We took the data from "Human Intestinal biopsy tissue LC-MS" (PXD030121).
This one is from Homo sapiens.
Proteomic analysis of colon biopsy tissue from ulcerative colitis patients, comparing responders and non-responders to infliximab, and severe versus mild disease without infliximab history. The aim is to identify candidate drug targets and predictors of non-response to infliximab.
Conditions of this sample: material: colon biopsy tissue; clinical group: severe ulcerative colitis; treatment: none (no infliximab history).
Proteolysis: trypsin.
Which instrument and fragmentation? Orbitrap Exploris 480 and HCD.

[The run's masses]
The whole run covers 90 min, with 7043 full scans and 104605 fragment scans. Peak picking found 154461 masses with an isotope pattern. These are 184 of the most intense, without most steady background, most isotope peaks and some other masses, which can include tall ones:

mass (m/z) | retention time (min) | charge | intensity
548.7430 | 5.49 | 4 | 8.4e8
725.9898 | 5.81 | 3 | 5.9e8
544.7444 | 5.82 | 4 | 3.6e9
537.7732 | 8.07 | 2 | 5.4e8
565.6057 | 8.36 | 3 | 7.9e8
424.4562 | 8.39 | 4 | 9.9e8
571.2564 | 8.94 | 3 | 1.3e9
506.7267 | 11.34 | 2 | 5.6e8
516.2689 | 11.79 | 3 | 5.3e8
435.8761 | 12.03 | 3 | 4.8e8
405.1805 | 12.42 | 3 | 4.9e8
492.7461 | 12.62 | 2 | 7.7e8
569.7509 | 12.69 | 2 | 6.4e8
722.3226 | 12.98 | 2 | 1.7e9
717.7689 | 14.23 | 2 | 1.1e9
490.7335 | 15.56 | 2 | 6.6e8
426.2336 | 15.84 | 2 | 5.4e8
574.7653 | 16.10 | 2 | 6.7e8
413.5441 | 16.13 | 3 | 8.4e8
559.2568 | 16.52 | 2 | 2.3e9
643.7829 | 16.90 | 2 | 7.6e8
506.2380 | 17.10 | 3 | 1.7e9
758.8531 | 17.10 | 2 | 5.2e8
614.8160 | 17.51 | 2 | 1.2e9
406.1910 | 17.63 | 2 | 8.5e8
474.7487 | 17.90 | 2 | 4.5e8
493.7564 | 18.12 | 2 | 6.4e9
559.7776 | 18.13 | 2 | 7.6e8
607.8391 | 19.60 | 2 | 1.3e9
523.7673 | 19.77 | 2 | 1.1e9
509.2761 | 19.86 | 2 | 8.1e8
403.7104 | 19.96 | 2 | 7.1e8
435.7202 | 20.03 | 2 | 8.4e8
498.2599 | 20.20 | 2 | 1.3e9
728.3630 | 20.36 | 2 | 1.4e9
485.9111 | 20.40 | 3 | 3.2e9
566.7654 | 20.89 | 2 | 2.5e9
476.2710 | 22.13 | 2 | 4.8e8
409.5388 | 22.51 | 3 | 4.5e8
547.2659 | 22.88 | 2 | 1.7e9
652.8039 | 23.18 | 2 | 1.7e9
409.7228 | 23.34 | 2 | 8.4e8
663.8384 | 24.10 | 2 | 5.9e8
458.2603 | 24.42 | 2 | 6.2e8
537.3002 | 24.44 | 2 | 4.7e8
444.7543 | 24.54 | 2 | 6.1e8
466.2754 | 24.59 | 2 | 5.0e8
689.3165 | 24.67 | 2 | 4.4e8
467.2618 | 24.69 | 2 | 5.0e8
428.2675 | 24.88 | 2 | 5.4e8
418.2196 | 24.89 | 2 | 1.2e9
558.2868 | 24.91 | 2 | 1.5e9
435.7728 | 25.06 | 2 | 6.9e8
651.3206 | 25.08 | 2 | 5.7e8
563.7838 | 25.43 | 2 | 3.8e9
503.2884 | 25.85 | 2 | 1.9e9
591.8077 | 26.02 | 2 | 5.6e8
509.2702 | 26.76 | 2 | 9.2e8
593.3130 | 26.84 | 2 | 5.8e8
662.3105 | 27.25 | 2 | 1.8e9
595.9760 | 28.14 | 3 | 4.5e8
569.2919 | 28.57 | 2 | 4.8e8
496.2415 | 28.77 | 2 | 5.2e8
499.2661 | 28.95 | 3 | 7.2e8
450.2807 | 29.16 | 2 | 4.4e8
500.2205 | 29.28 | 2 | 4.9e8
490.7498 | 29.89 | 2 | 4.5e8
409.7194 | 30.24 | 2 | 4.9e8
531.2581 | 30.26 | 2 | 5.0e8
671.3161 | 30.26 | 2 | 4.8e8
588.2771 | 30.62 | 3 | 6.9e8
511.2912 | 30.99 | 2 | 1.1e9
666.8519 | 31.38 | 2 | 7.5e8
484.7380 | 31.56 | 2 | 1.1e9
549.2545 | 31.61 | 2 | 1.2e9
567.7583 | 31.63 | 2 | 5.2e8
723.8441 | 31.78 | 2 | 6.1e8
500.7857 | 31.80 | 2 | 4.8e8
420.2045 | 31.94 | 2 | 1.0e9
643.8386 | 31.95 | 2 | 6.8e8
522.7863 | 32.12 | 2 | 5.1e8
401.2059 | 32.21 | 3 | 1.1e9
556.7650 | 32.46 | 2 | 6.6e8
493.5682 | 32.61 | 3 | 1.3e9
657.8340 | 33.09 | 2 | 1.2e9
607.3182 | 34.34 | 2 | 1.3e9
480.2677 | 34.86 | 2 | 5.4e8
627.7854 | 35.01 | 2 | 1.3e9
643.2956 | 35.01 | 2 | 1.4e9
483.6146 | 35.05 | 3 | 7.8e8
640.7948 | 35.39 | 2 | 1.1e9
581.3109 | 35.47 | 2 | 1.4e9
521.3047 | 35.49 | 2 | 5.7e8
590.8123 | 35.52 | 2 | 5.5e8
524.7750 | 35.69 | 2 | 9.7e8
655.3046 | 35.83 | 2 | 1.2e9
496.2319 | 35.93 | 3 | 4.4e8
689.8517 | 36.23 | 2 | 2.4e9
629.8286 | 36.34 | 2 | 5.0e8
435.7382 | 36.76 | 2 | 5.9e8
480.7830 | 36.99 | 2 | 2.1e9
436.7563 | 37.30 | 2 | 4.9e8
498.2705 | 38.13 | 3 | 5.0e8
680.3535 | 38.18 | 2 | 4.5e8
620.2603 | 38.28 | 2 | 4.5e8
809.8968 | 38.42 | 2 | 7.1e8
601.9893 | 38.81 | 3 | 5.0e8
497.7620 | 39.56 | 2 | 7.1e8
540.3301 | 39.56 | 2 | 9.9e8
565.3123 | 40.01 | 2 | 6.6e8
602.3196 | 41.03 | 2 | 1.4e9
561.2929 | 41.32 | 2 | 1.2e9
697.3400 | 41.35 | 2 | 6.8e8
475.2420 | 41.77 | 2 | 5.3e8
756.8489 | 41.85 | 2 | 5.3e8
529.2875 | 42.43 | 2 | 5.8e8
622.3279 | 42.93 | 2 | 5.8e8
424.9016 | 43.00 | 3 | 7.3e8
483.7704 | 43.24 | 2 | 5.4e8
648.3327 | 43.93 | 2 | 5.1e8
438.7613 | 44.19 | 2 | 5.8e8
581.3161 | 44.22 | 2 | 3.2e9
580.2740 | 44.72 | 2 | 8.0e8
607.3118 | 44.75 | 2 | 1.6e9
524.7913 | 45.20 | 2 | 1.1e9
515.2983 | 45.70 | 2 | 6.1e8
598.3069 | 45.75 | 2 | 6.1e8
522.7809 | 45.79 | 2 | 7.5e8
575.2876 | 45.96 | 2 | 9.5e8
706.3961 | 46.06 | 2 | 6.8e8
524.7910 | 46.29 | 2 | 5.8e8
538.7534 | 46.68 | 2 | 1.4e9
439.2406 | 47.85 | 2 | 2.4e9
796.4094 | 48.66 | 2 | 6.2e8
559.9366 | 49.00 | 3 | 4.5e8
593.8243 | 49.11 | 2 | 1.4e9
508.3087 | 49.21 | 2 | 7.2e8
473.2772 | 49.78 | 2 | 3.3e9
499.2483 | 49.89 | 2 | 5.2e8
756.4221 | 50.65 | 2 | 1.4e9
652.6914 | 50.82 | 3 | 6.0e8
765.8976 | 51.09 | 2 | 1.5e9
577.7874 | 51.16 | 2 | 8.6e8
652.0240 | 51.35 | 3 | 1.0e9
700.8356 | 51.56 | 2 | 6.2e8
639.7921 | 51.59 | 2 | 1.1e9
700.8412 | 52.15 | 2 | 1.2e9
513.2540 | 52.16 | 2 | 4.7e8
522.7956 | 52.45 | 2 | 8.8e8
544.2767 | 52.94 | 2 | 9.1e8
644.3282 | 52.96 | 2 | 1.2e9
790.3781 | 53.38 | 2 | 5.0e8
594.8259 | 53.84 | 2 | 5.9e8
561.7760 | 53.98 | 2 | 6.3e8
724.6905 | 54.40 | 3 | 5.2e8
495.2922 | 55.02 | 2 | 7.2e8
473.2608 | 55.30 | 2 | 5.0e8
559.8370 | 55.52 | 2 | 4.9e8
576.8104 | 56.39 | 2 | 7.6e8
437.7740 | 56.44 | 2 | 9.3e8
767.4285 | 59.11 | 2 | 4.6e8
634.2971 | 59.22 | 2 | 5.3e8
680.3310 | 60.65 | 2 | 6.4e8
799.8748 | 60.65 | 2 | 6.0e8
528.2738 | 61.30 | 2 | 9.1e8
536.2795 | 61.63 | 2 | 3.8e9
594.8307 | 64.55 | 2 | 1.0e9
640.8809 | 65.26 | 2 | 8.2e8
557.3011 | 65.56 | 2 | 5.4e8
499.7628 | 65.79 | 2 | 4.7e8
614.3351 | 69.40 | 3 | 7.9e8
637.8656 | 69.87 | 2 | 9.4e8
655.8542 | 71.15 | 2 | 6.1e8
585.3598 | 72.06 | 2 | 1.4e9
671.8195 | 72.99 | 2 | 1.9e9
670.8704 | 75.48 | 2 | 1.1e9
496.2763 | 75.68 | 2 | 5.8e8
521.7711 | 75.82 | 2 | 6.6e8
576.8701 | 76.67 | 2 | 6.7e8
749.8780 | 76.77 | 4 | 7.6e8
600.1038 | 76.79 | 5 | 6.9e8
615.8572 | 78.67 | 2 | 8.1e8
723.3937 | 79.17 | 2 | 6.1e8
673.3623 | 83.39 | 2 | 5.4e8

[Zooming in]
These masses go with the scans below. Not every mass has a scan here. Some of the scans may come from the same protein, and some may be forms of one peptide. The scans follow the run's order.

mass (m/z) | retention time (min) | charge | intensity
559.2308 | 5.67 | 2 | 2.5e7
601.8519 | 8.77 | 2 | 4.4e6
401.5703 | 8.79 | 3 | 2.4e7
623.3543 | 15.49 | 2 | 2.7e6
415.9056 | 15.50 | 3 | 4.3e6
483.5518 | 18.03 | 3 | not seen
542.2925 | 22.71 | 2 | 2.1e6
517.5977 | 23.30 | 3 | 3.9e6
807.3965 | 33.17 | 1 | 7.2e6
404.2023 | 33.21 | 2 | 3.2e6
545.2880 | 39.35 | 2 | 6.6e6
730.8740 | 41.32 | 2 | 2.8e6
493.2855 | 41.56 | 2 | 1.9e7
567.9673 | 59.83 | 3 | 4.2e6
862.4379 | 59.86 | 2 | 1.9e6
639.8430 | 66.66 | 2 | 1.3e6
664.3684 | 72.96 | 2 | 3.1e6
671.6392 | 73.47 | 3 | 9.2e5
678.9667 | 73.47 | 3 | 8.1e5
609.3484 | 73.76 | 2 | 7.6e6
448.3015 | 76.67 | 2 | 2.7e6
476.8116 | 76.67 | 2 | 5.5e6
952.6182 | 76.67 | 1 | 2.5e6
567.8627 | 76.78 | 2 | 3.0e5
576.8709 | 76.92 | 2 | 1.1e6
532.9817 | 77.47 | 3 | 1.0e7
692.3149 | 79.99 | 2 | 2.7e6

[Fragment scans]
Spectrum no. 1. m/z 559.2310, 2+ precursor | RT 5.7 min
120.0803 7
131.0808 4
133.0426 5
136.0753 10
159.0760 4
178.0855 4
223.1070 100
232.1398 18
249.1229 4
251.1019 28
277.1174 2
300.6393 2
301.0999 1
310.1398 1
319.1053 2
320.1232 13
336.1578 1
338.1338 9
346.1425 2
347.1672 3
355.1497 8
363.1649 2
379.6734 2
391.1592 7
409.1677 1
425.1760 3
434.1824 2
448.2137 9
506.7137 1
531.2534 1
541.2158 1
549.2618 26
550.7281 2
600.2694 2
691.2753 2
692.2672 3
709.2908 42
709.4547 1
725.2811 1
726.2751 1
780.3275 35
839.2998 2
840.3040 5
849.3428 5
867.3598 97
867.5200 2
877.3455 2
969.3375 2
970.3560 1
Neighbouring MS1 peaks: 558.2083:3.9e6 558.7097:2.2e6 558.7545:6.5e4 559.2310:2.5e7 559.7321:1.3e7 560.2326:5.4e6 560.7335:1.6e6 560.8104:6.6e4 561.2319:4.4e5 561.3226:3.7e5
Peptide matches:
* SYSAC[Carbamidomethyl]TTDGR | confident
From: Matrix metalloproteinase-9 (MMP9, P14780)
Ion assignments:
int SA-CO: 131.0808
imm. C(cam): 133.0426
imm. Y: 136.0753
int SA: 159.0760
a2: 223.1070
y2: 232.1398
b2: 251.1019
a3: 310.1398
int SAC[Carbamidomethyl]: 319.1053
b3-H2O: 320.1232
b3: 338.1338
y6-H2O 2+: 346.1425
y3: 347.1672
y6 2+: 355.1497
b4-H2O: 391.1592
b4: 409.1677
y8-H2O 2+: 425.1760
y8 2+: 434.1824
y4: 448.2137
y9-H2O 2+: 506.7137
y5-H2O: 531.2534
y5: 549.2618
y6-H2O: 691.2753
y6-NH3: 692.2672
y6: 709.2908
y7: 780.3275
y8-H2O: 849.3428
y8: 867.3598

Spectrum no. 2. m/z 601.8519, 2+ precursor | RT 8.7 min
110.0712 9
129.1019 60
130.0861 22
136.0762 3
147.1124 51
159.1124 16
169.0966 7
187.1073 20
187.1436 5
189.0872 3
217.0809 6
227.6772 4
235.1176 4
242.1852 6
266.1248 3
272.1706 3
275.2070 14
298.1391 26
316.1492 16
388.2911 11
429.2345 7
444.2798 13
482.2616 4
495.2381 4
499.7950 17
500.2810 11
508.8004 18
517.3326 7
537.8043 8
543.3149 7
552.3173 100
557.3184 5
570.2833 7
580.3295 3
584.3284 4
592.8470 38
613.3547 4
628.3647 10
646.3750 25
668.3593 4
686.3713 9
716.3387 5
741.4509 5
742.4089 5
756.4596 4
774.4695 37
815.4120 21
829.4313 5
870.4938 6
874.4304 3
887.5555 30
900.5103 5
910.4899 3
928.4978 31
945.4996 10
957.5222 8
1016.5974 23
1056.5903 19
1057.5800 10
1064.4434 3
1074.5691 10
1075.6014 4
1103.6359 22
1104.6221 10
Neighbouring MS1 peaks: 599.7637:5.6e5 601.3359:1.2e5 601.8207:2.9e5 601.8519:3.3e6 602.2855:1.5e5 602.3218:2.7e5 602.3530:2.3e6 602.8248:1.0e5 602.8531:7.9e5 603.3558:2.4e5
Peptide matches:
* VSELKEELKK | confident
From: Heterogeneous nuclear ribonucleoprotein U (HNRNPU, Q00839)
Ion assignments:
y1-H2O: 129.1019
y1-NH3: 130.0861
y1: 147.1124
a2: 159.1124
b2-H2O: 169.0966
b2: 187.1073
int SE-CO: 189.0872
int SE: 217.0809
int LK: 242.1852
y2: 275.2070
b3-H2O: 298.1391
b3: 316.1492
y3: 388.2911
b4: 429.2345
y7 2+: 444.2798
y8-H2O 2+: 499.7950
y8 2+: 508.8004
y4: 517.3326
y9-H2O 2+: 543.3149
y9 2+: 552.3173
precursor-H2O 2+: 592.8470
y5-H2O: 628.3647
y5: 646.3750
b6-H2O: 668.3593
b6: 686.3713
y6-H2O: 756.4596
y6: 774.4695
b7: 815.4120
y7: 887.5555
b8-H2O: 910.4899
b8: 928.4978
y8: 1016.5974
b9: 1056.5903
y9: 1103.6359

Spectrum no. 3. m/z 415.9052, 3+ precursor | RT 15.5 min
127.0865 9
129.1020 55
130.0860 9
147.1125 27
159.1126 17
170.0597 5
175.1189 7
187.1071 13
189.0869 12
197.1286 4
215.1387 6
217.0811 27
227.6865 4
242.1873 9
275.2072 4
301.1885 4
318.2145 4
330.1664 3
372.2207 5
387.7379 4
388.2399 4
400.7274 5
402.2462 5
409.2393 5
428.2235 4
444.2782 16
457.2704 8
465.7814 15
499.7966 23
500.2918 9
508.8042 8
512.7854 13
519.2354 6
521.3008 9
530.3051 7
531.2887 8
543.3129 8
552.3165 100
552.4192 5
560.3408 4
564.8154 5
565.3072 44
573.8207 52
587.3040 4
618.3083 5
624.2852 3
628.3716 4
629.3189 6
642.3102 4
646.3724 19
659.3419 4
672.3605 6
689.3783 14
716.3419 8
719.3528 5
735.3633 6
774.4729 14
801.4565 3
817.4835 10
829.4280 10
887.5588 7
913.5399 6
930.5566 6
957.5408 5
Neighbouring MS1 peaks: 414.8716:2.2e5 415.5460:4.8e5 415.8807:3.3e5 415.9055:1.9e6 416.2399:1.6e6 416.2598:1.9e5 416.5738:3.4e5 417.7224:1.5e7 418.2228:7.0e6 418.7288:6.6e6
Compared with scan 2, this peptide measures about 43.00 Da heavier. Recurring here: scan 2's b2 and y1. Shifted by that mass: that scan's y2 to 318.2145, y4 to 560.3408, y5 to 689.3783, y6 to 817.4835, y7 to 930.5566.
Peptide matches:
* VSELKEELK[Carbamyl]K | leaning
* VSELK[Carbamyl]EELKK | doubtful
From: Heterogeneous nuclear ribonucleoprotein U (HNRNPU, Q00839), if the peptide is right
Ion assignments for the first candidate:
y1-H2O: 129.1020
y1-NH3: 130.0860
y1: 147.1125
a2: 159.1126
b2: 187.1071
y2-NH3: 301.1885
y2: 318.2145
int SEL: 330.1664
y6-NH3 2+: 400.7274
y6 2+: 409.2393
y7-NH3 2+: 457.2704
y7 2+: 465.7814
y8-H2O 2+: 521.3008
y8 2+: 530.3051
y4-NH3: 543.3129
y4: 560.3408
y9-H2O 2+: 564.8154
y9-NH3 2+: 565.3072
y9 2+: 573.8207
y5-NH3: 672.3605
y5: 689.3783
y6: 817.4835
y7-NH3: 913.5399
y7: 930.5566

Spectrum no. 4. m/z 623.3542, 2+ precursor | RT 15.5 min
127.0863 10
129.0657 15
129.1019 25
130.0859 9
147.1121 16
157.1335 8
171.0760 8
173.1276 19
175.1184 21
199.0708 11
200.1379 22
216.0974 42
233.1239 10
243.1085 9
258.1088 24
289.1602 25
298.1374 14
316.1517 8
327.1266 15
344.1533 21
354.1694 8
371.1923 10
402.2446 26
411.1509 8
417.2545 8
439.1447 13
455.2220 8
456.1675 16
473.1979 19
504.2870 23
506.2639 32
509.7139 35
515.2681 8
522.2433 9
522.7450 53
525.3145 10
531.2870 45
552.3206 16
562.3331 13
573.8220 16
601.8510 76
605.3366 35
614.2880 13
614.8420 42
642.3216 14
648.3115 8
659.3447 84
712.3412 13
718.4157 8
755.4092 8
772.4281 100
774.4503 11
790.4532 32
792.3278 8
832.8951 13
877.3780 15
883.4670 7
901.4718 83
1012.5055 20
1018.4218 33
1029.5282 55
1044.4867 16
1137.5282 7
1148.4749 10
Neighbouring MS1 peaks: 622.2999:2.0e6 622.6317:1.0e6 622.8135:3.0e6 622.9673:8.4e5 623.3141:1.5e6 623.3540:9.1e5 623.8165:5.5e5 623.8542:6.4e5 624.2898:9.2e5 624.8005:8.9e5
Peptide matches: none found

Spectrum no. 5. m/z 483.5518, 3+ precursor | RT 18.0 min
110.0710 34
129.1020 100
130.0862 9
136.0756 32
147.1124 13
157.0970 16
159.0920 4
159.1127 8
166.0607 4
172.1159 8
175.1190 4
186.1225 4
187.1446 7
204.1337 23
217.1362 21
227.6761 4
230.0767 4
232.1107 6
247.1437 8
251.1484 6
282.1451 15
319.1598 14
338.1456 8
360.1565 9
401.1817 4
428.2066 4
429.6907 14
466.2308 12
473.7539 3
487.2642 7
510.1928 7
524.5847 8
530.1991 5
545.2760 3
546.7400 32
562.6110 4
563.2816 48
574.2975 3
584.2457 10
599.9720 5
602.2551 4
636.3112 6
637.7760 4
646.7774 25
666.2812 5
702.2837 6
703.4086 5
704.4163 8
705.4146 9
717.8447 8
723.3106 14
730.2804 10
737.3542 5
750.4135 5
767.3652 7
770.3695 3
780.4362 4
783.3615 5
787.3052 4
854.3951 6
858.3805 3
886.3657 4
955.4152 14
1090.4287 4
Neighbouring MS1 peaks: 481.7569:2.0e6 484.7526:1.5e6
Peptide matches:
* GVAEHGDGYPFDGK | confident
From: Matrix metalloproteinase-9 (MMP9, P14780)
Ion assignments:
imm. H: 110.0710
a2: 129.1020
y1-NH3: 130.0862
imm. Y: 136.0756
y1: 147.1124
b2: 157.0970
y2-H2O: 186.1225
y2: 204.1337
int GDG: 230.0767
y5 2+: 282.1451
y3: 319.1598
int AEH: 338.1456
int PFD: 360.1565
y4: 466.2308
y5-H2O: 545.2760
y10 2+: 546.7400
y5: 563.2816
y11-H2O 2+: 602.2551
y12-H2O 2+: 637.7760
y12 2+: 646.7774
b7: 666.2812
b8: 723.3106
y7: 783.3615
b9: 886.3657
y9: 955.4152

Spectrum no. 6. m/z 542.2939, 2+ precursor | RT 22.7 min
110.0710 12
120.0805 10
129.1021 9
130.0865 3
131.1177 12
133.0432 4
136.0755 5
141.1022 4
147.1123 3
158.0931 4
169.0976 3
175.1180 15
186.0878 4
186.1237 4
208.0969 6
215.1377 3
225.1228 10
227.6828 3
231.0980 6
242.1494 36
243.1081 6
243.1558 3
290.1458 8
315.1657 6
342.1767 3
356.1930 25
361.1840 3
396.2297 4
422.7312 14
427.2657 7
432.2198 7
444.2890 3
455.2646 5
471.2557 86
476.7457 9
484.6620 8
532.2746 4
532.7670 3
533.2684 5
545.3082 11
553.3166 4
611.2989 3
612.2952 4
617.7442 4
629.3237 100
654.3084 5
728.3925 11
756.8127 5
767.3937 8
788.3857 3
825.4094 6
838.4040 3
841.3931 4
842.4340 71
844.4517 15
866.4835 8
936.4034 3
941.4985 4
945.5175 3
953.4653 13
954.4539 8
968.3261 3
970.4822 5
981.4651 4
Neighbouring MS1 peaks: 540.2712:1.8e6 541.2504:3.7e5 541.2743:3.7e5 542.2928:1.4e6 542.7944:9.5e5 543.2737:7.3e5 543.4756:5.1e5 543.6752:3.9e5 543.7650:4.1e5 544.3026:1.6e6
Peptide matches:
* IQNVPLEDR | confident
From: Heterogeneous nuclear ribonucleoprotein U (HNRNPU, Q00839)
Ion assignments:
y1-NH3: 158.0931
y1: 175.1180
b2-NH3: 225.1228
b2: 242.1494
int QN: 243.1081
y2: 290.1458
y5 2+: 315.1657
int QNV: 342.1767
b3: 356.1930
a4: 427.2657
b4: 455.2646
y8-H2O 2+: 476.7457
y4: 532.2746
y5-NH3: 612.2952
y5: 629.3237
y6: 728.3925
y7-NH3: 825.4094
y7: 842.4340
y8-NH3: 953.4653
y8: 970.4822

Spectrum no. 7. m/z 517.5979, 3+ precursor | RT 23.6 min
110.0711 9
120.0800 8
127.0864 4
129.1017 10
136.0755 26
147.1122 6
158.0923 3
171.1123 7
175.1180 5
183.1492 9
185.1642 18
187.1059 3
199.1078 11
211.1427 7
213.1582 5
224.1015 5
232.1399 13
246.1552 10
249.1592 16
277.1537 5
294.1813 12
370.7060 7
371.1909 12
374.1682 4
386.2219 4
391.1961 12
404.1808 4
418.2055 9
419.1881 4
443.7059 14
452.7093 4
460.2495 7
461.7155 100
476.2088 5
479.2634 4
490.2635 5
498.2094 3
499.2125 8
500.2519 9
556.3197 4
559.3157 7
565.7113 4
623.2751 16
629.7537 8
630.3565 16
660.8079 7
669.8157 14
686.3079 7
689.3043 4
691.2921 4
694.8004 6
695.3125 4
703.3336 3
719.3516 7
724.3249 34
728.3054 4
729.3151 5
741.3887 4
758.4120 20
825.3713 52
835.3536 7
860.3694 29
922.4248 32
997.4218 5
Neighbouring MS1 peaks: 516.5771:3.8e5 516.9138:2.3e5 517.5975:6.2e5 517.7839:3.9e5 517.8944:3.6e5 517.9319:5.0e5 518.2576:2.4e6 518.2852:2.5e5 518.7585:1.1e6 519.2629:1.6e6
Peptide matches:
* LVEIVHPSQEEDR | confident
From: Serine/threonine-protein phosphatase 6 regulatory subunit 3 (PPP6R3, Q5H9R7)
Ion assignments:
imm. H: 110.0711
y1-NH3: 158.0923
y1: 175.1180
a2: 185.1642
b2: 213.1582
y3: 419.1881
y8 2+: 499.2125
y11-H2O 2+: 660.8079
y11 2+: 669.8157
y12 2+: 719.3516
y7: 860.3694
y8: 997.4218
Apparently also in the isolation window: LYQAVVDAR, 2+, precursor 517.78. Ions: y2 246.1552, b2 277.1537, y4 460.2495, y5 559.3157, y6 630.3565, y7 758.4120

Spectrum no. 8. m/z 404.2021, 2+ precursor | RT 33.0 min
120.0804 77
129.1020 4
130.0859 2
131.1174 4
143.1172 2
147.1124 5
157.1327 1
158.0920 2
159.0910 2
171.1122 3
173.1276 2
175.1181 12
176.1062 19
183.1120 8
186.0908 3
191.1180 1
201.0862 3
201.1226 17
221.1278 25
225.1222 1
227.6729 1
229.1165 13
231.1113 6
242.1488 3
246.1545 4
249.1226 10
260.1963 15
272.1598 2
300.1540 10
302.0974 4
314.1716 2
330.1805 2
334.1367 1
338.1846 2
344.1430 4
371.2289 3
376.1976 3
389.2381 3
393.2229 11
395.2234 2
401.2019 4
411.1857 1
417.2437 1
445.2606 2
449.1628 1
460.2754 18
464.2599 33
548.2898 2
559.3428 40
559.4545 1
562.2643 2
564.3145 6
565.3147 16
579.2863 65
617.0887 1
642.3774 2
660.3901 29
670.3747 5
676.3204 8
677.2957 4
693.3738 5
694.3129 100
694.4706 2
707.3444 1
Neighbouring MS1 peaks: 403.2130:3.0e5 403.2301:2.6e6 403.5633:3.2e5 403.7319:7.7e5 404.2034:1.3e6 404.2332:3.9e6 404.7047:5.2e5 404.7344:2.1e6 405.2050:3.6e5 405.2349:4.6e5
Peptide matches:
* IDDAFAR | confident
From: Matrix metalloproteinase-9 (MMP9, P14780)
Ion assignments:
imm. F: 120.0804
y1-NH3: 158.0920
y1: 175.1181
a2: 201.1226
b2: 229.1165
y2: 246.1545
int DDA: 302.0974
int DAF: 334.1367
b3: 344.1430
y3-NH3: 376.1976
y3: 393.2229
int DDAF: 449.1628
y4: 464.2599
y5-NH3: 562.2643
y5: 579.2863
y6: 694.3129

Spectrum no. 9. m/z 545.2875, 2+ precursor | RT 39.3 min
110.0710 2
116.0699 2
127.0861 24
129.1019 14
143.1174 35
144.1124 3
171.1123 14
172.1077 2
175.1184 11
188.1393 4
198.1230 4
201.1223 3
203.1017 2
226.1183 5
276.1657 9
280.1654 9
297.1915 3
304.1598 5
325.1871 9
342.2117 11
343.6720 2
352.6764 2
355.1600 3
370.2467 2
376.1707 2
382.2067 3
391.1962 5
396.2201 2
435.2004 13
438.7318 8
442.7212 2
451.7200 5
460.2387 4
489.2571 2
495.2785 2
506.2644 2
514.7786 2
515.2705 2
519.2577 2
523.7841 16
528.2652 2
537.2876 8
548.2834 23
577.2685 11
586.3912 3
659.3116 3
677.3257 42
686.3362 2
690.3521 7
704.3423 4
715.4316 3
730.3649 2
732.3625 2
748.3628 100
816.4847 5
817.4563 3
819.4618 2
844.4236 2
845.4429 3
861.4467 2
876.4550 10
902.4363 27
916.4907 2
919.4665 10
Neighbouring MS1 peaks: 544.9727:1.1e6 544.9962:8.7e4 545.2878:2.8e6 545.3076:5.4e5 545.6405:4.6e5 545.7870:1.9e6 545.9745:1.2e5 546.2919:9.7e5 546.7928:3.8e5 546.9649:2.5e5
Peptide matches:
* GLK[Carbamyl]AELMER | fairly confident
From: Heterogeneous nuclear ribonucleoprotein U (HNRNPU, Q00839)
Ion assignments:
a2: 143.1174
b2: 171.1123
y1: 175.1184
b4-H2O 2+: 198.1230
y2: 304.1598
b3-NH3: 325.1871
b3: 342.2117
b4-NH3: 396.2201
y3: 435.2004
y7-NH3 2+: 451.7200
y7 2+: 460.2387
y4: 548.2834
y5-H2O: 659.3116
y5: 677.3257
y6: 748.3628
y7-NH3: 902.4363
y7: 919.4665

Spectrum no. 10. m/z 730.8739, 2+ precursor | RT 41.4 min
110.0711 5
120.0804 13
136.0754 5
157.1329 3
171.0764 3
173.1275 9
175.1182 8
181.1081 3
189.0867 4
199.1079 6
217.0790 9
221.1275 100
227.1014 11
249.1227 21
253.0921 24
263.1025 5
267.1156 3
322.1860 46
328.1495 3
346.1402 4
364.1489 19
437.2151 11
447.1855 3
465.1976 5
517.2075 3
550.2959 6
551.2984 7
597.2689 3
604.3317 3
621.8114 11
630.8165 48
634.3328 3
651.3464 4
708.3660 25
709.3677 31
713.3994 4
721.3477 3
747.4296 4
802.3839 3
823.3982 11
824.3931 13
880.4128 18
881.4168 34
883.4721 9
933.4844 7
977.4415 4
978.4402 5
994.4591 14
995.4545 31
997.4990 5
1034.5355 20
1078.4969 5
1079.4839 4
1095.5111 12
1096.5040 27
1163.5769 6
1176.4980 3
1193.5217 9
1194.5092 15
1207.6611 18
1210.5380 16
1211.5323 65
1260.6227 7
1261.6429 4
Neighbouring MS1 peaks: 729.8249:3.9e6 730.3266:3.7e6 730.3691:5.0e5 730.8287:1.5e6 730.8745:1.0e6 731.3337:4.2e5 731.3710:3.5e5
Peptide matches:
* SLPETGELDSATLK | leaning
From: Matrix metalloproteinase-9 (MMP9, P14780), if the peptide is right
Ion assignments:
a2: 173.1275
y12-H2O 2+: 621.8114
y12 2+: 630.8165
y6: 634.3328
y7: 747.4296
y9: 933.4844
y10: 1034.5355
y11: 1163.5769
y12: 1260.6227

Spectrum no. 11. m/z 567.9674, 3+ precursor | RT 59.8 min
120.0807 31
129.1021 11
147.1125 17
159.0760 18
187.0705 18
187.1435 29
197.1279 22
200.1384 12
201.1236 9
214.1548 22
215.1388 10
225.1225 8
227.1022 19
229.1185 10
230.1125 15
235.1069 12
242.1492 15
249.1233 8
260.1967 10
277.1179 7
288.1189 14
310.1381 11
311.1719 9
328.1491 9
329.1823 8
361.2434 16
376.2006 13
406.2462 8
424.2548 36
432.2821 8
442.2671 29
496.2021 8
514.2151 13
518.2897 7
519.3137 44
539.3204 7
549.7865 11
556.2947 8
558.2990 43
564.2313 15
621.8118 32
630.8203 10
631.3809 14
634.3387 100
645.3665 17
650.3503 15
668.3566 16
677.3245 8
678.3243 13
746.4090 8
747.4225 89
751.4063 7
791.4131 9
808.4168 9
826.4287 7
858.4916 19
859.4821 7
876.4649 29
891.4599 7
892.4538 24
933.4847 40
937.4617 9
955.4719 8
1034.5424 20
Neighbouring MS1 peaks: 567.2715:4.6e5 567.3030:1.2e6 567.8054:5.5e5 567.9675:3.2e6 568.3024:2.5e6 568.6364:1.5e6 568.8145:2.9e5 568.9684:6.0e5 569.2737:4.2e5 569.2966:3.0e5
Peptide matches:
* QLSLPETGELDSATLK | confident
From: Matrix metalloproteinase-9 (MMP9, P14780)
Ion assignments:
y1-H2O: 129.1021
y1: 147.1125
int TG: 159.0760
int GE: 187.0705
int TL-CO: 187.1435
int TL-H2O: 197.1279
int LS: 201.1236
a2: 214.1548
int TL: 215.1388
b2-NH3: 225.1225
int PE: 227.1022
int LD: 229.1185
b2: 242.1492
y2: 260.1967
int ETG: 288.1189
int PET-H2O: 310.1381
b3-H2O: 311.1719
int PET: 328.1491
b3: 329.1823
y3: 361.2434
b4-H2O: 424.2548
y4: 432.2821
b4: 442.2671
int PETGE: 514.2151
y5: 519.3137
b5: 539.3204
y12-H2O 2+: 621.8118
y12 2+: 630.8203
y6: 634.3387
b6-H2O: 650.3503
b6: 668.3566
y7: 747.4225
b8-H2O: 808.4168
b8: 826.4287
y8: 876.4649
y9: 933.4847
b9-H2O: 937.4617
b9: 955.4719
y10: 1034.5424

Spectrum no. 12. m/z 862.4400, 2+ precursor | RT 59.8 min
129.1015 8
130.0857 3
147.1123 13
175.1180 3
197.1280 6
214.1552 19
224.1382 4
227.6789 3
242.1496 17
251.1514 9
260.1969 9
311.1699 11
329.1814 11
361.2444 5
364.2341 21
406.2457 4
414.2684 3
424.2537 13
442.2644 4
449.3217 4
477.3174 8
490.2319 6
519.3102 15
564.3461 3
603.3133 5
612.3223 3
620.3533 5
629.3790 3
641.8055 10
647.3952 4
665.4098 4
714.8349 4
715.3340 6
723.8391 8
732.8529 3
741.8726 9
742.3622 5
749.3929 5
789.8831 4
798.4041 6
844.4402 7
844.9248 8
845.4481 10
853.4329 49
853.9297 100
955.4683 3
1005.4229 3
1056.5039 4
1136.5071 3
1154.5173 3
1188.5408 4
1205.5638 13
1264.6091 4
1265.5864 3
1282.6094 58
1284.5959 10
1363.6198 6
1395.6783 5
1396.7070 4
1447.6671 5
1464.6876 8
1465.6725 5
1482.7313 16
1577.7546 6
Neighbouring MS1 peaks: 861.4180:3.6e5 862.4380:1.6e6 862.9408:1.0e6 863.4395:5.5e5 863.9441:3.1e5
Against scan 11, the neutral mass is about 21.99 Da heavier. The peaks in common include scan 11's b2, b3, b4, y1, y2, y3 and y5. Shifted by that mass, divided by the ion's charge: scan 11's y9 to 955.4683, y10 to 1056.5039, y12 2+ to 641.8055.
Peptide matches:
* QLSLPETGELDSATLK + a sodium ion in place of a proton (+21.982 Da) (site open) | fairly confident
From: Matrix metalloproteinase-9 (MMP9, P14780)
Ion assignments:
y1-H2O: 129.1015
y1-NH3: 130.0857
y1: 147.1123
a2: 214.1552
b2-H2O: 224.1382
b2: 242.1496
y2: 260.1969
b3-H2O: 311.1699
b3: 329.1814
y3: 361.2444
y4-H2O: 414.2684
b4-H2O: 424.2537
b4: 442.2644
y5: 519.3102
y12 2+: 641.8055
y14-H2O 2+: 732.8529
y14 2+: 741.8726
y15-NH3 2+: 789.8831
y15 2+: 798.4041
precursor-H2O 2+: 853.4329
precursor-NH3 2+: 853.9297
y9: 955.4683
y10: 1056.5039
b11-NH3: 1188.5408
b11: 1205.5638
y12-H2O: 1264.6091
y12-NH3: 1265.5864
y12: 1282.6094
b13: 1363.6198
y13: 1395.6783
b14-NH3: 1447.6671
b14: 1464.6876
y14: 1482.7313
b15: 1577.7546

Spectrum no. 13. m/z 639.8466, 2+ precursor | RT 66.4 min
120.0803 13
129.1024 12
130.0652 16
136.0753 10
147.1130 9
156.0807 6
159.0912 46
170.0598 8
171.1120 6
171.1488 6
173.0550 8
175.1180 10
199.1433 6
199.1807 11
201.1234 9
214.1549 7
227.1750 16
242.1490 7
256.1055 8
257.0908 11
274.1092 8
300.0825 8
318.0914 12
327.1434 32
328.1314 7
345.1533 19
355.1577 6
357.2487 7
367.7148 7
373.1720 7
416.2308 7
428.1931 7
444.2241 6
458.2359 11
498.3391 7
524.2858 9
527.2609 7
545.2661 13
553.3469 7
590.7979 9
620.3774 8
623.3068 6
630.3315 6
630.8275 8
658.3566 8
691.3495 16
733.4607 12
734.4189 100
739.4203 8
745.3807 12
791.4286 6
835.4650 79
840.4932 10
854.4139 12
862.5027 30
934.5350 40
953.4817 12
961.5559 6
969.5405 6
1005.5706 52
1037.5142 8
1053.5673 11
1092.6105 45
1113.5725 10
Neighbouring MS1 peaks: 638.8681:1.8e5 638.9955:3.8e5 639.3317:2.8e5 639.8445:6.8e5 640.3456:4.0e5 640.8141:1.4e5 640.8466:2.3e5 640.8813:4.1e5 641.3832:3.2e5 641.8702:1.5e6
Peptide matches:
* WSAVTPLTFTR | confident
From: Matrix metalloproteinase-9 (MMP9, P14780)
Ion assignments:
imm. F: 120.0803
imm. W: 159.0912
int AV: 171.1120
y1: 175.1180
int VT: 201.1234
b2-H2O: 256.1055
b3-H2O: 327.1434
b3: 345.1533
y6 2+: 367.7148
a4: 416.2308
b4: 444.2241
y4: 524.2858
b5-H2O: 527.2609
b5: 545.2661
y6: 734.4189
y7: 835.4650
y8: 934.5350
y9: 1005.5706
y10: 1092.6105

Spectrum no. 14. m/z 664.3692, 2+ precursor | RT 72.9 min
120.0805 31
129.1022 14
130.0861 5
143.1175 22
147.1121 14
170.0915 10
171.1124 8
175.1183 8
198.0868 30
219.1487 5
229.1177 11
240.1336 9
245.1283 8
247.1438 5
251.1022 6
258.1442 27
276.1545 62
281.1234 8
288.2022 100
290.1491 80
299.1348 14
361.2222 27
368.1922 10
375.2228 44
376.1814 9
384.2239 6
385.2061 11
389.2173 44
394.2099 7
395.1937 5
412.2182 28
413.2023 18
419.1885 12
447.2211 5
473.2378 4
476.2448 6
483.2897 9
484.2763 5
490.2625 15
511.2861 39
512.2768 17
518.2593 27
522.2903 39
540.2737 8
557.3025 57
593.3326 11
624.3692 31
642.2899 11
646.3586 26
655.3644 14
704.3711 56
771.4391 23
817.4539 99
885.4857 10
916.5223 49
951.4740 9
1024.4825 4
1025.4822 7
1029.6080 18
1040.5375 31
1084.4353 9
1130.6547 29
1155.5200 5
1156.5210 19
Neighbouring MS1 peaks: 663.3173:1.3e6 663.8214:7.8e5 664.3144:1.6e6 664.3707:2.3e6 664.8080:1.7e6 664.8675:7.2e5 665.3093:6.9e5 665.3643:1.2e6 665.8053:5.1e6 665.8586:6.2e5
Peptide matches:
* QS[Dehydrated]TLVLFPGDLR | fairly confident
From: Matrix metalloproteinase-9 (MMP9, P14780)
Ion assignments:
imm. F: 120.0805
a2: 170.0915
y1: 175.1183
b2: 198.0868
int DL: 229.1177
int FP: 245.1283
b3-H2O: 281.1234
y2: 288.2022
b3: 299.1348
a4: 384.2239
b4-H2O: 394.2099
b4-NH3: 395.1937
b4: 412.2182
a5: 483.2897
b5: 511.2861
y5-NH3: 540.2737
y5: 557.3025
b6: 624.3692
precursor-H2O 2+: 655.3644
y6: 704.3711
b7: 771.4391
y7: 817.4539
y8: 916.5223
y9: 1029.6080
b10: 1040.5375
y10: 1130.6547

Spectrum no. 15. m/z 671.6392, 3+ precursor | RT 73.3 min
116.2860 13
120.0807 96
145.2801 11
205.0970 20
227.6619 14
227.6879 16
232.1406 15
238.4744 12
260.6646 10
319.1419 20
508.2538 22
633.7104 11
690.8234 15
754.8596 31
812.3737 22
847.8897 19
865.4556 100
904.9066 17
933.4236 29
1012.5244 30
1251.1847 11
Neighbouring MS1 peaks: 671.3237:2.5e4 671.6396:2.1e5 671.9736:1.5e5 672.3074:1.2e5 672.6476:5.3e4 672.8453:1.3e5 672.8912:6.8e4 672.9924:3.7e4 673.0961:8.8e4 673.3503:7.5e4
Peptide matches:
* FGNADGAAC[Carbamidomethyl]HFPFIFEGR | confident
From: Matrix metalloproteinase-9 (MMP9, P14780)
Ion assignments:
imm. F: 120.0807
b2: 205.0970
y2: 232.1406
b3: 319.1419
y4: 508.2538
y11 2+: 690.8234
y13 2+: 754.8596
y14 2+: 812.3737
y15 2+: 847.8897
y7: 865.4556
y16 2+: 904.9066
y17 2+: 933.4236
y8: 1012.5244

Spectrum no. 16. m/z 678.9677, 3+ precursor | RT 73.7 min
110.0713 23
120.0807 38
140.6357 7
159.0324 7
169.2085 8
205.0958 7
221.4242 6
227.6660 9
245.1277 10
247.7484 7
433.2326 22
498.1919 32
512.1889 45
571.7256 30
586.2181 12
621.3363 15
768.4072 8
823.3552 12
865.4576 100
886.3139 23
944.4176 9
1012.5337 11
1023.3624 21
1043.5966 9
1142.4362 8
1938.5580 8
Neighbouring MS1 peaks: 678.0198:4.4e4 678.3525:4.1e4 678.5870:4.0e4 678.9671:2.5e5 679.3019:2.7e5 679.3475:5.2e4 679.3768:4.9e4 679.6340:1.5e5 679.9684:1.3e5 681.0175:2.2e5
Peptide matches:
* FGNADGAAC[Carbamidomethyl]HFPFIFEGR with a sodium ion in place of a proton (+21.982 Da); the site is not settled | tentative
From: Matrix metalloproteinase-9 (MMP9, P14780), if the peptide is right
Ion assignments:
imm. H: 110.0713
imm. F: 120.0807
b2: 205.0958
int FP: 245.1277
y7 2+: 433.2326
b10 2+: 512.1889
y5: 621.3363
y6: 768.4072
y14 2+: 823.3552
y7: 865.4576
b9: 886.3139
y17 2+: 944.4176
y8: 1012.5337
b10: 1023.3624

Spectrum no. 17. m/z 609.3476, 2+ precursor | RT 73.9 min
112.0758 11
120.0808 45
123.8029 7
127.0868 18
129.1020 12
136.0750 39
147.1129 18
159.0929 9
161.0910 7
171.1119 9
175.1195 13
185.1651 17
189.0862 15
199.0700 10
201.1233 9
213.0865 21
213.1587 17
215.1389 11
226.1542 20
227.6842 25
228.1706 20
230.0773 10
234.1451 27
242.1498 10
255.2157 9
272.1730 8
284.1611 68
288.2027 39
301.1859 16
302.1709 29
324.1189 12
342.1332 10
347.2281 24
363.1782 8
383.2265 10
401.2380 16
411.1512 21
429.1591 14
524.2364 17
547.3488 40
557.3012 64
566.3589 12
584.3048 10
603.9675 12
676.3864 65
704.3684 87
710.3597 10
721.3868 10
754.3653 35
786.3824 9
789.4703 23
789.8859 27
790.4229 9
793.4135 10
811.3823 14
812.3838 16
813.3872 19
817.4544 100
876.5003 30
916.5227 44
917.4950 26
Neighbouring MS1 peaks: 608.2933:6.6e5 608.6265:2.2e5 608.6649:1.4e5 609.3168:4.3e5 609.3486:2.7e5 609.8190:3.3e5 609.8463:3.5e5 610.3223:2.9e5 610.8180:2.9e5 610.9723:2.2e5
Relative to scan 14, this peptide measures about 110.04 Da lighter. The peaks in common include that scan's y1, y2, y5, y6, y7 and y8. Moved by the same mass: scan 14's b3 to 189.0862 (b2 here), b4 to 302.1709 (b3 here), b5 to 401.2380 (b4 here).
Peptide matches:
* STLVLFPGDLR | confident
From: Matrix metalloproteinase-9 (MMP9, P14780)
Ion assignments:
imm. F: 120.0808
a2: 161.0910
y1: 175.1195
b2: 189.0862
b3-H2O: 284.1611
y2: 288.2027
b3: 302.1709
b4-H2O: 383.2265
b4: 401.2380
y5: 557.3012
y6: 704.3684
y7: 817.4544
y8: 916.5227

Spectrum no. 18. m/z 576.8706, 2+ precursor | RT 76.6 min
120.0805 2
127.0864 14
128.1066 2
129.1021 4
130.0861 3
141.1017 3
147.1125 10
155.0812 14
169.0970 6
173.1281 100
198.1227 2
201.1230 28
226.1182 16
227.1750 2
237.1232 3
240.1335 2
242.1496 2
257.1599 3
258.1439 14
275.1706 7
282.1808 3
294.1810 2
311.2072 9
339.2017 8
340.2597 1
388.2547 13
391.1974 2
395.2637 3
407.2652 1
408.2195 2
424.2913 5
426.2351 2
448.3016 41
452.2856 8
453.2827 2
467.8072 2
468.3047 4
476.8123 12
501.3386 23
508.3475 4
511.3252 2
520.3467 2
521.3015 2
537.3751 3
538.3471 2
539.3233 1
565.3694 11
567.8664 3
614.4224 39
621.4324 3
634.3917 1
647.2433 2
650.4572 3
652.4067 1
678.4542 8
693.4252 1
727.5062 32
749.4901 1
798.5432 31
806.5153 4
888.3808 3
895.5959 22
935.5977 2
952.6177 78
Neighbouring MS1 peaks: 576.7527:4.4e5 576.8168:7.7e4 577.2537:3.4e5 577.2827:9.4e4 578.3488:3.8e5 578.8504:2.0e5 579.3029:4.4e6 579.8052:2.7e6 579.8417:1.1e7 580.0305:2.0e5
Peptide matches:
* SLGPALLLLQK | confident
From: Matrix metalloproteinase-9 (MMP9, P14780)
Ion assignments:
int GP-CO: 127.0864
y1-H2O: 129.1021
y1-NH3: 130.0861
int PA-CO: 141.1017
y1: 147.1125
int GP: 155.0812
int PA: 169.0970
a2: 173.1281
b2: 201.1230
int GPA: 226.1182
int LL: 227.1750
b3-H2O: 240.1335
int LQ: 242.1496
y2-H2O: 257.1599
b3: 258.1439
y2: 275.1706
int PAL: 282.1808
int LGPA: 339.2017
int LLL: 340.2597
y3: 388.2547
int PALL: 395.2637
b5-H2O: 408.2195
b5: 426.2351
y8 2+: 448.3016
y9 2+: 476.8123
y4: 501.3386
int PALLL: 508.3475
a6: 511.3252
b6: 539.3233
precursor-H2O 2+: 567.8664
y5: 614.4224
int PALLLL: 621.4324
b7-H2O: 634.3917
b7: 652.4067
y6: 727.5062
y7: 798.5432
y8: 895.5959
y9-NH3: 935.5977
y9: 952.6177

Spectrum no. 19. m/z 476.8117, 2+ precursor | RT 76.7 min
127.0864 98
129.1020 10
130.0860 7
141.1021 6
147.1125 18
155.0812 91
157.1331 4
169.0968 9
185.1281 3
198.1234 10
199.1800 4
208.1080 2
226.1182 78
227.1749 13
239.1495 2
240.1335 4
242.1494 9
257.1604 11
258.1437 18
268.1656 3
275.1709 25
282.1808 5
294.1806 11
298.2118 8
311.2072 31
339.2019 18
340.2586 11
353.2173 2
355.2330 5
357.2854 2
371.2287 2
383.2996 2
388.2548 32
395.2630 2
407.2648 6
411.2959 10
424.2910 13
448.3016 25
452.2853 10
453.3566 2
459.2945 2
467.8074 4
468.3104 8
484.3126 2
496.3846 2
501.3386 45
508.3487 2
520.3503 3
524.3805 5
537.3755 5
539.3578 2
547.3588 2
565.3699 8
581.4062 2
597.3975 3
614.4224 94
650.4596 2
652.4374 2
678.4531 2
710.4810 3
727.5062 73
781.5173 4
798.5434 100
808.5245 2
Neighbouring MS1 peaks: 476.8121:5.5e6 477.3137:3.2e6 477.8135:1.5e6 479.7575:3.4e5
Compared with scan 18, this peptide measures about 200.12 Da lighter. The peaks in common include scan 18's y1, y2, y3, y4, y5, y6, y7 and y8 2+. Shifted by that mass: scan 18's b5 to 226.1182 (b3 here), b6 to 339.2019 (b4 here), b7 to 452.2853 (b5 here).
Peptide matches:
* GPALLLLQK | confident
From: Matrix metalloproteinase-9 (MMP9, P14780)
Ion assignments:
a2: 127.0864
y1-H2O: 129.1020
y1-NH3: 130.0860
int PA-CO: 141.1021
y1: 147.1125
b2: 155.0812
int AL-CO: 157.1331
int PA: 169.0968
int AL: 185.1281
a3: 198.1234
int LL-CO: 199.1800
b3-H2O: 208.1080
b3: 226.1182
int LL: 227.1749
int LQ: 242.1494
y2-H2O: 257.1604
y2-NH3: 258.1437
y2: 275.1709
int PAL: 282.1808
int ALL: 298.2118
a4: 311.2072
b4: 339.2019
int LLL: 340.2586
int LLQ: 355.2330
y3-NH3: 371.2287
y3: 388.2548
int PALL: 395.2630
int ALLL: 411.2959
a5: 424.2910
y8 2+: 448.3016
b5: 452.2853
precursor-H2O 2+: 467.8074
y4-NH3: 484.3126
y4: 501.3386
int PALLL: 508.3487
a6: 537.3755
b6-H2O: 547.3588
b6: 565.3699
y5-NH3: 597.3975
y5: 614.4224
a7: 650.4596
b7: 678.4531
y6-NH3: 710.4810
y6: 727.5062
y7-NH3: 781.5173
y7: 798.5434

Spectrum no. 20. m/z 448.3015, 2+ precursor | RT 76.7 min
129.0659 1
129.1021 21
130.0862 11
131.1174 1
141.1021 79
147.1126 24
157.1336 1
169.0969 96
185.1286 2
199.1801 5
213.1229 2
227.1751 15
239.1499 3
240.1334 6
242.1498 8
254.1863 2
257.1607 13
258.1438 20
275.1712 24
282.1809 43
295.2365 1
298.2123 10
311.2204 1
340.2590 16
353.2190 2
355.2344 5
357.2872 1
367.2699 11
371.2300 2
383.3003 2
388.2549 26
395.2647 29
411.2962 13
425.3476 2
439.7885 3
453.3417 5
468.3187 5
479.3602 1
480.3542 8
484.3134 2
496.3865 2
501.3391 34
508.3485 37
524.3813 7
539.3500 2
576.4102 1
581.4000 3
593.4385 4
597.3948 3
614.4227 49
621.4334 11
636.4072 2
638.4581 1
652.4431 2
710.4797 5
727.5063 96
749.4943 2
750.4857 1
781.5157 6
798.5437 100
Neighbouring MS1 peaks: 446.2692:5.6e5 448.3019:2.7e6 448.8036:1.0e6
Against scan 19, this peptide measures about 57.02 Da lighter. The two peak together, so the shorter may have broken off the longer in the ion source. Shared peaks include that scan's y1, y2, y3, y4, y5, y6 and y7. Moved by the same mass: scan 19's b3 to 169.0969 (b2 here), b4 to 282.1809 (b3 here), b5 to 395.2647 (b4 here), b6 to 508.3485 (b5 here), b7 to 621.4334 (b6 here).
Peptide matches:
* PALLLLQK | confident
From: Matrix metalloproteinase-9 (MMP9, P14780)
Ion assignments:
y1-H2O: 129.1021
y1-NH3: 130.0862
a2: 141.1021
y1: 147.1126
int AL-CO: 157.1336
b2: 169.0969
int AL: 185.1286
int LL-CO: 199.1801
int LL: 227.1751
int LQ: 242.1498
a3: 254.1863
y2-H2O: 257.1607
y2-NH3: 258.1438
y2: 275.1712
b3: 282.1809
int ALL: 298.2123
int LLL: 340.2590
int LLQ: 355.2344
a4: 367.2699
y3-NH3: 371.2300
y3: 388.2549
b4: 395.2647
int ALLL: 411.2962
precursor-NH3 2+: 439.7885
int LLLL: 453.3417
int LLLQ: 468.3187
a5: 480.3542
y4-NH3: 484.3134
y4: 501.3391
b5: 508.3485
a6: 593.4385
y5-NH3: 597.3948
y5: 614.4227
b6: 621.4334
y6-NH3: 710.4797
y6: 727.5063
b7: 749.4943
y7-NH3: 781.5157
y7: 798.5437

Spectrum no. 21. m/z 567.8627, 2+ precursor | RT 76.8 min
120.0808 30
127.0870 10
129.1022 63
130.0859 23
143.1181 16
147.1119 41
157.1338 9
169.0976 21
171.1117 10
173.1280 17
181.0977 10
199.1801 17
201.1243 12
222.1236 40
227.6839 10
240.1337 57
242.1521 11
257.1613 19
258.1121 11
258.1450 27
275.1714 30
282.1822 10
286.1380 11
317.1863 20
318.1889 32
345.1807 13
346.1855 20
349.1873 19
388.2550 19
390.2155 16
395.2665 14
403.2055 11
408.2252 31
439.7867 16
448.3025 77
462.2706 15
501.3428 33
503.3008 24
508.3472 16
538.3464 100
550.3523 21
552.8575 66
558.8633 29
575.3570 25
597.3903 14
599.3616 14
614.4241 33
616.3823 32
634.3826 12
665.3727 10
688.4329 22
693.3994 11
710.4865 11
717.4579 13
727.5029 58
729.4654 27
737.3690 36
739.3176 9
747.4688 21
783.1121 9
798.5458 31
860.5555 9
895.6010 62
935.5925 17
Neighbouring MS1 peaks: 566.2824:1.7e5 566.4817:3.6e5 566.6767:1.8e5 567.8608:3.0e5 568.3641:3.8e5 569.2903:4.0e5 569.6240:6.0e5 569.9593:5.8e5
Compared with scan 18, this peptide measures about 18.02 Da lighter. Shared peaks include scan 18's y2, y3, y4, y5, y6, y7, y8 and y8 2+. Shifted by that mass: scan 18's b3 to 240.1337, b5 to 408.2252, b7 to 634.3826.
Peptide matches:
* S[Dehydrated]LGPALLLLQK | leaning
From: Matrix metalloproteinase-9 (MMP9, P14780), if the peptide is right
Ion assignments:
y1-H2O: 129.1022
y1-NH3: 130.0859
int LG-CO: 143.1181
y1: 147.1119
int PA: 169.0976
int LG: 171.1117
b3-H2O: 222.1236
b3: 240.1337
int LQ: 242.1521
y2-H2O: 257.1613
y2-NH3: 258.1450
y2: 275.1714
int PAL: 282.1822
y3: 388.2550
b5-H2O: 390.2155
int PALL: 395.2665
b5: 408.2252
y8-NH3 2+: 439.7867
y8 2+: 448.3025
y4: 501.3428
b6-H2O: 503.3008
int PALLL: 508.3472
precursor-H2O 2+: 558.8633
y5-NH3: 597.3903
y5: 614.4241
b7-H2O: 616.3823
b7: 634.3826
y6-NH3: 710.4865
y6: 727.5029
b8-H2O: 729.4654
b8: 747.4688
y7: 798.5458
b9: 860.5555
y8: 895.6010
y9-NH3: 935.5925

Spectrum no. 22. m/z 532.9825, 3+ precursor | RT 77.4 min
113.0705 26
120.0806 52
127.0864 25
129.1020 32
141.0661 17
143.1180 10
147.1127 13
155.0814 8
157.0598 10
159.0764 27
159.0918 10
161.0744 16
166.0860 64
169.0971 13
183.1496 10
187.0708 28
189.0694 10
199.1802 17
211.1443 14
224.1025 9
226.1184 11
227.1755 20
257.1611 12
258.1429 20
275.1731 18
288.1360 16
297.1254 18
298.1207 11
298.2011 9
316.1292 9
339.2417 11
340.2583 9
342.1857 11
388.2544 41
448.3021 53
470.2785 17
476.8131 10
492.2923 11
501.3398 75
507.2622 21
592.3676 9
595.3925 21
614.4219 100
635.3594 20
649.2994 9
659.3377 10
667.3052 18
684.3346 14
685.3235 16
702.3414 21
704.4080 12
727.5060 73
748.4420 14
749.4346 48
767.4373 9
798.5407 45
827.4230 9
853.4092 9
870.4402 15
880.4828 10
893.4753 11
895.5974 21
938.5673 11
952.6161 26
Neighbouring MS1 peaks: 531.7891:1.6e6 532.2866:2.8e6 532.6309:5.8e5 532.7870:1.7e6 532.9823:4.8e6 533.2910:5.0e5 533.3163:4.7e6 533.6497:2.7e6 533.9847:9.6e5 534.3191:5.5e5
Against scan 18, the neutral mass is about 444.20 Da heavier. Recurring here: scan 18's y4, y5, y6, y7, y8, y8 2+, y9 and y9 2+. Shifted by that mass: that scan's b3 to 702.3414 (b7 here), b5 to 870.4402 (b9 here).
Peptide matches:
* GESK[Carbamyl]SLGPALLLLQK | fairly confident
From: Matrix metalloproteinase-9 (MMP9, P14780)
Ion assignments:
int GP-CO: 127.0864
y1-H2O: 129.1020
y1: 147.1127
int GP: 155.0814
a2: 159.0764
int PA: 169.0971
b2: 187.0708
int LL-CO: 199.1802
int GPA: 226.1184
int LL: 227.1755
y2-H2O: 257.1611
y2-NH3: 258.1429
y2: 275.1731
int LLL: 340.2583
y3: 388.2544
y8 2+: 448.3021
y9 2+: 476.8131
y4: 501.3398
y5: 614.4219
b7-H2O: 684.3346
b7: 702.3414
y6: 727.5060
y7: 798.5407
b9-NH3: 853.4092
b9: 870.4402
y8: 895.5974
y9: 952.6161

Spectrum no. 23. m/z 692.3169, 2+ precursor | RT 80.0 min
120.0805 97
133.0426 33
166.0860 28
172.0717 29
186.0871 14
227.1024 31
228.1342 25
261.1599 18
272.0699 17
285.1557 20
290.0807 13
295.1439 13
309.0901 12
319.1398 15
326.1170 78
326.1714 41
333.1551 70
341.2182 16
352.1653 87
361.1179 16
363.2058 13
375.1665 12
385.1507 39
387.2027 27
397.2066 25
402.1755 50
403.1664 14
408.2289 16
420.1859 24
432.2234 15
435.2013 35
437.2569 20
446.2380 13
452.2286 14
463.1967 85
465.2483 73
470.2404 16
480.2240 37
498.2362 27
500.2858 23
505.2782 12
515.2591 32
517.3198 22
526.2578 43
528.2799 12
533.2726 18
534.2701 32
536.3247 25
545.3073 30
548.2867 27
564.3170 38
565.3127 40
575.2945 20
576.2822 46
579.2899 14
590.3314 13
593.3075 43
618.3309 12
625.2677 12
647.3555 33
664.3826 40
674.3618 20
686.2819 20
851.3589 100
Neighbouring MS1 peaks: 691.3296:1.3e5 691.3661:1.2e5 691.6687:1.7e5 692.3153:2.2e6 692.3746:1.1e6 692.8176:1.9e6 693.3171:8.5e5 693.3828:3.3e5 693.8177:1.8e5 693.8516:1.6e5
Peptide matches:
* GNFTLPEVAEC[Carbamidomethyl]F | confident
From: Heterogeneous nuclear ribonucleoprotein U (HNRNPU, Q00839)
Ion assignments:
imm. F: 120.0805
imm. C(cam): 133.0426
y1: 166.0860
b2: 172.0717
b3: 319.1398
y2: 326.1170
int PEV: 326.1714
int AEC[Carbamidomethyl]: 361.1179
int PEVA: 397.2066
b4-H2O: 402.1755
b4: 420.1859
a5: 505.2782
b5-H2O: 515.2591
b5: 533.2726
y5: 625.2677
int PEVAEC[Carbamidomethyl]: 686.2819
y7: 851.3589

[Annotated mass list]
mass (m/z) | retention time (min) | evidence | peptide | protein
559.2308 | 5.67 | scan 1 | SYSAC[Carbamidomethyl]TTDGR | MMP9
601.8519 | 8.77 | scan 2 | VSELKEELKK | HNRNPU
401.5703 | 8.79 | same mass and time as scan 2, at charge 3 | VSELKEELKK | HNRNPU
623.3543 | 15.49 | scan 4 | unlabelled | -
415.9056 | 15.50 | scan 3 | VSELKEELK[Carbamyl]K (uncertain) | HNRNPU, if the peptide is right
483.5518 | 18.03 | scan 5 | GVAEHGDGYPFDGK | MMP9
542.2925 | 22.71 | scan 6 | IQNVPLEDR | HNRNPU
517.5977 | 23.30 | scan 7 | LVEIVHPSQEEDR | PPP6R3
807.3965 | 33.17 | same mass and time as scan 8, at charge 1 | IDDAFAR | MMP9
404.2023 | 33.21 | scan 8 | IDDAFAR | MMP9
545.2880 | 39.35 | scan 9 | GLK[Carbamyl]AELMER | HNRNPU
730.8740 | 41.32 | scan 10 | SLPETGELDSATLK (uncertain) | MMP9, if the peptide is right
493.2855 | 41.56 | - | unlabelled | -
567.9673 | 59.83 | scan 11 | QLSLPETGELDSATLK | MMP9
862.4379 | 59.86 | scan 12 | QLSLPETGELDSATLK, carrying a sodium ion in place of a proton (+21.982 Da) at an undetermined site | MMP9
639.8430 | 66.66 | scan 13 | WSAVTPLTFTR | MMP9
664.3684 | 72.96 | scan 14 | QS[Dehydrated]TLVLFPGDLR | MMP9
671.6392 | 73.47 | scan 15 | FGNADGAAC[Carbamidomethyl]HFPFIFEGR | MMP9
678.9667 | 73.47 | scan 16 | FGNADGAAC[Carbamidomethyl]HFPFIFEGR + a sodium ion in place of a proton (+21.982 Da) (site open) (only a guess) | MMP9, if the peptide is right
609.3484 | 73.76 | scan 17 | STLVLFPGDLR | MMP9
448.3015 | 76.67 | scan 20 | PALLLLQK | MMP9
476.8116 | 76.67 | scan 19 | GPALLLLQK | MMP9
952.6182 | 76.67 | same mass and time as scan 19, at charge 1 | GPALLLLQK | MMP9
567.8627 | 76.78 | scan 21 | S[Dehydrated]LGPALLLLQK (uncertain) | MMP9, if the peptide is right
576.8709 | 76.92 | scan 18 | SLGPALLLLQK | MMP9
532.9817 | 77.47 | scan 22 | GESK[Carbamyl]SLGPALLLLQK | MMP9
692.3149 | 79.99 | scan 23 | GNFTLPEVAEC[Carbamidomethyl]F | HNRNPU

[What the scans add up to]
- Scans 1, 5, 8, 11, 12, 13, 14, 15, 17, 18, 19, 20 and 22: 12 peptides of Matrix metalloproteinase-9 (MMP9, P14780). These scans cover residues 25-36, 62-92, 137-143, 148-158, 171-184 and 222-249 of its 707 residues. Scans 10, 16 and 21 may belong here too.
- Scans 2, 6, 9 and 23: 4 peptides of Heterogeneous nuclear ribonucleoprotein U (HNRNPU, Q00839). These scans cover residues 13-22, 29-37, 476-484 and 638-649 of its 825 residues. Scan 3 may belong here too.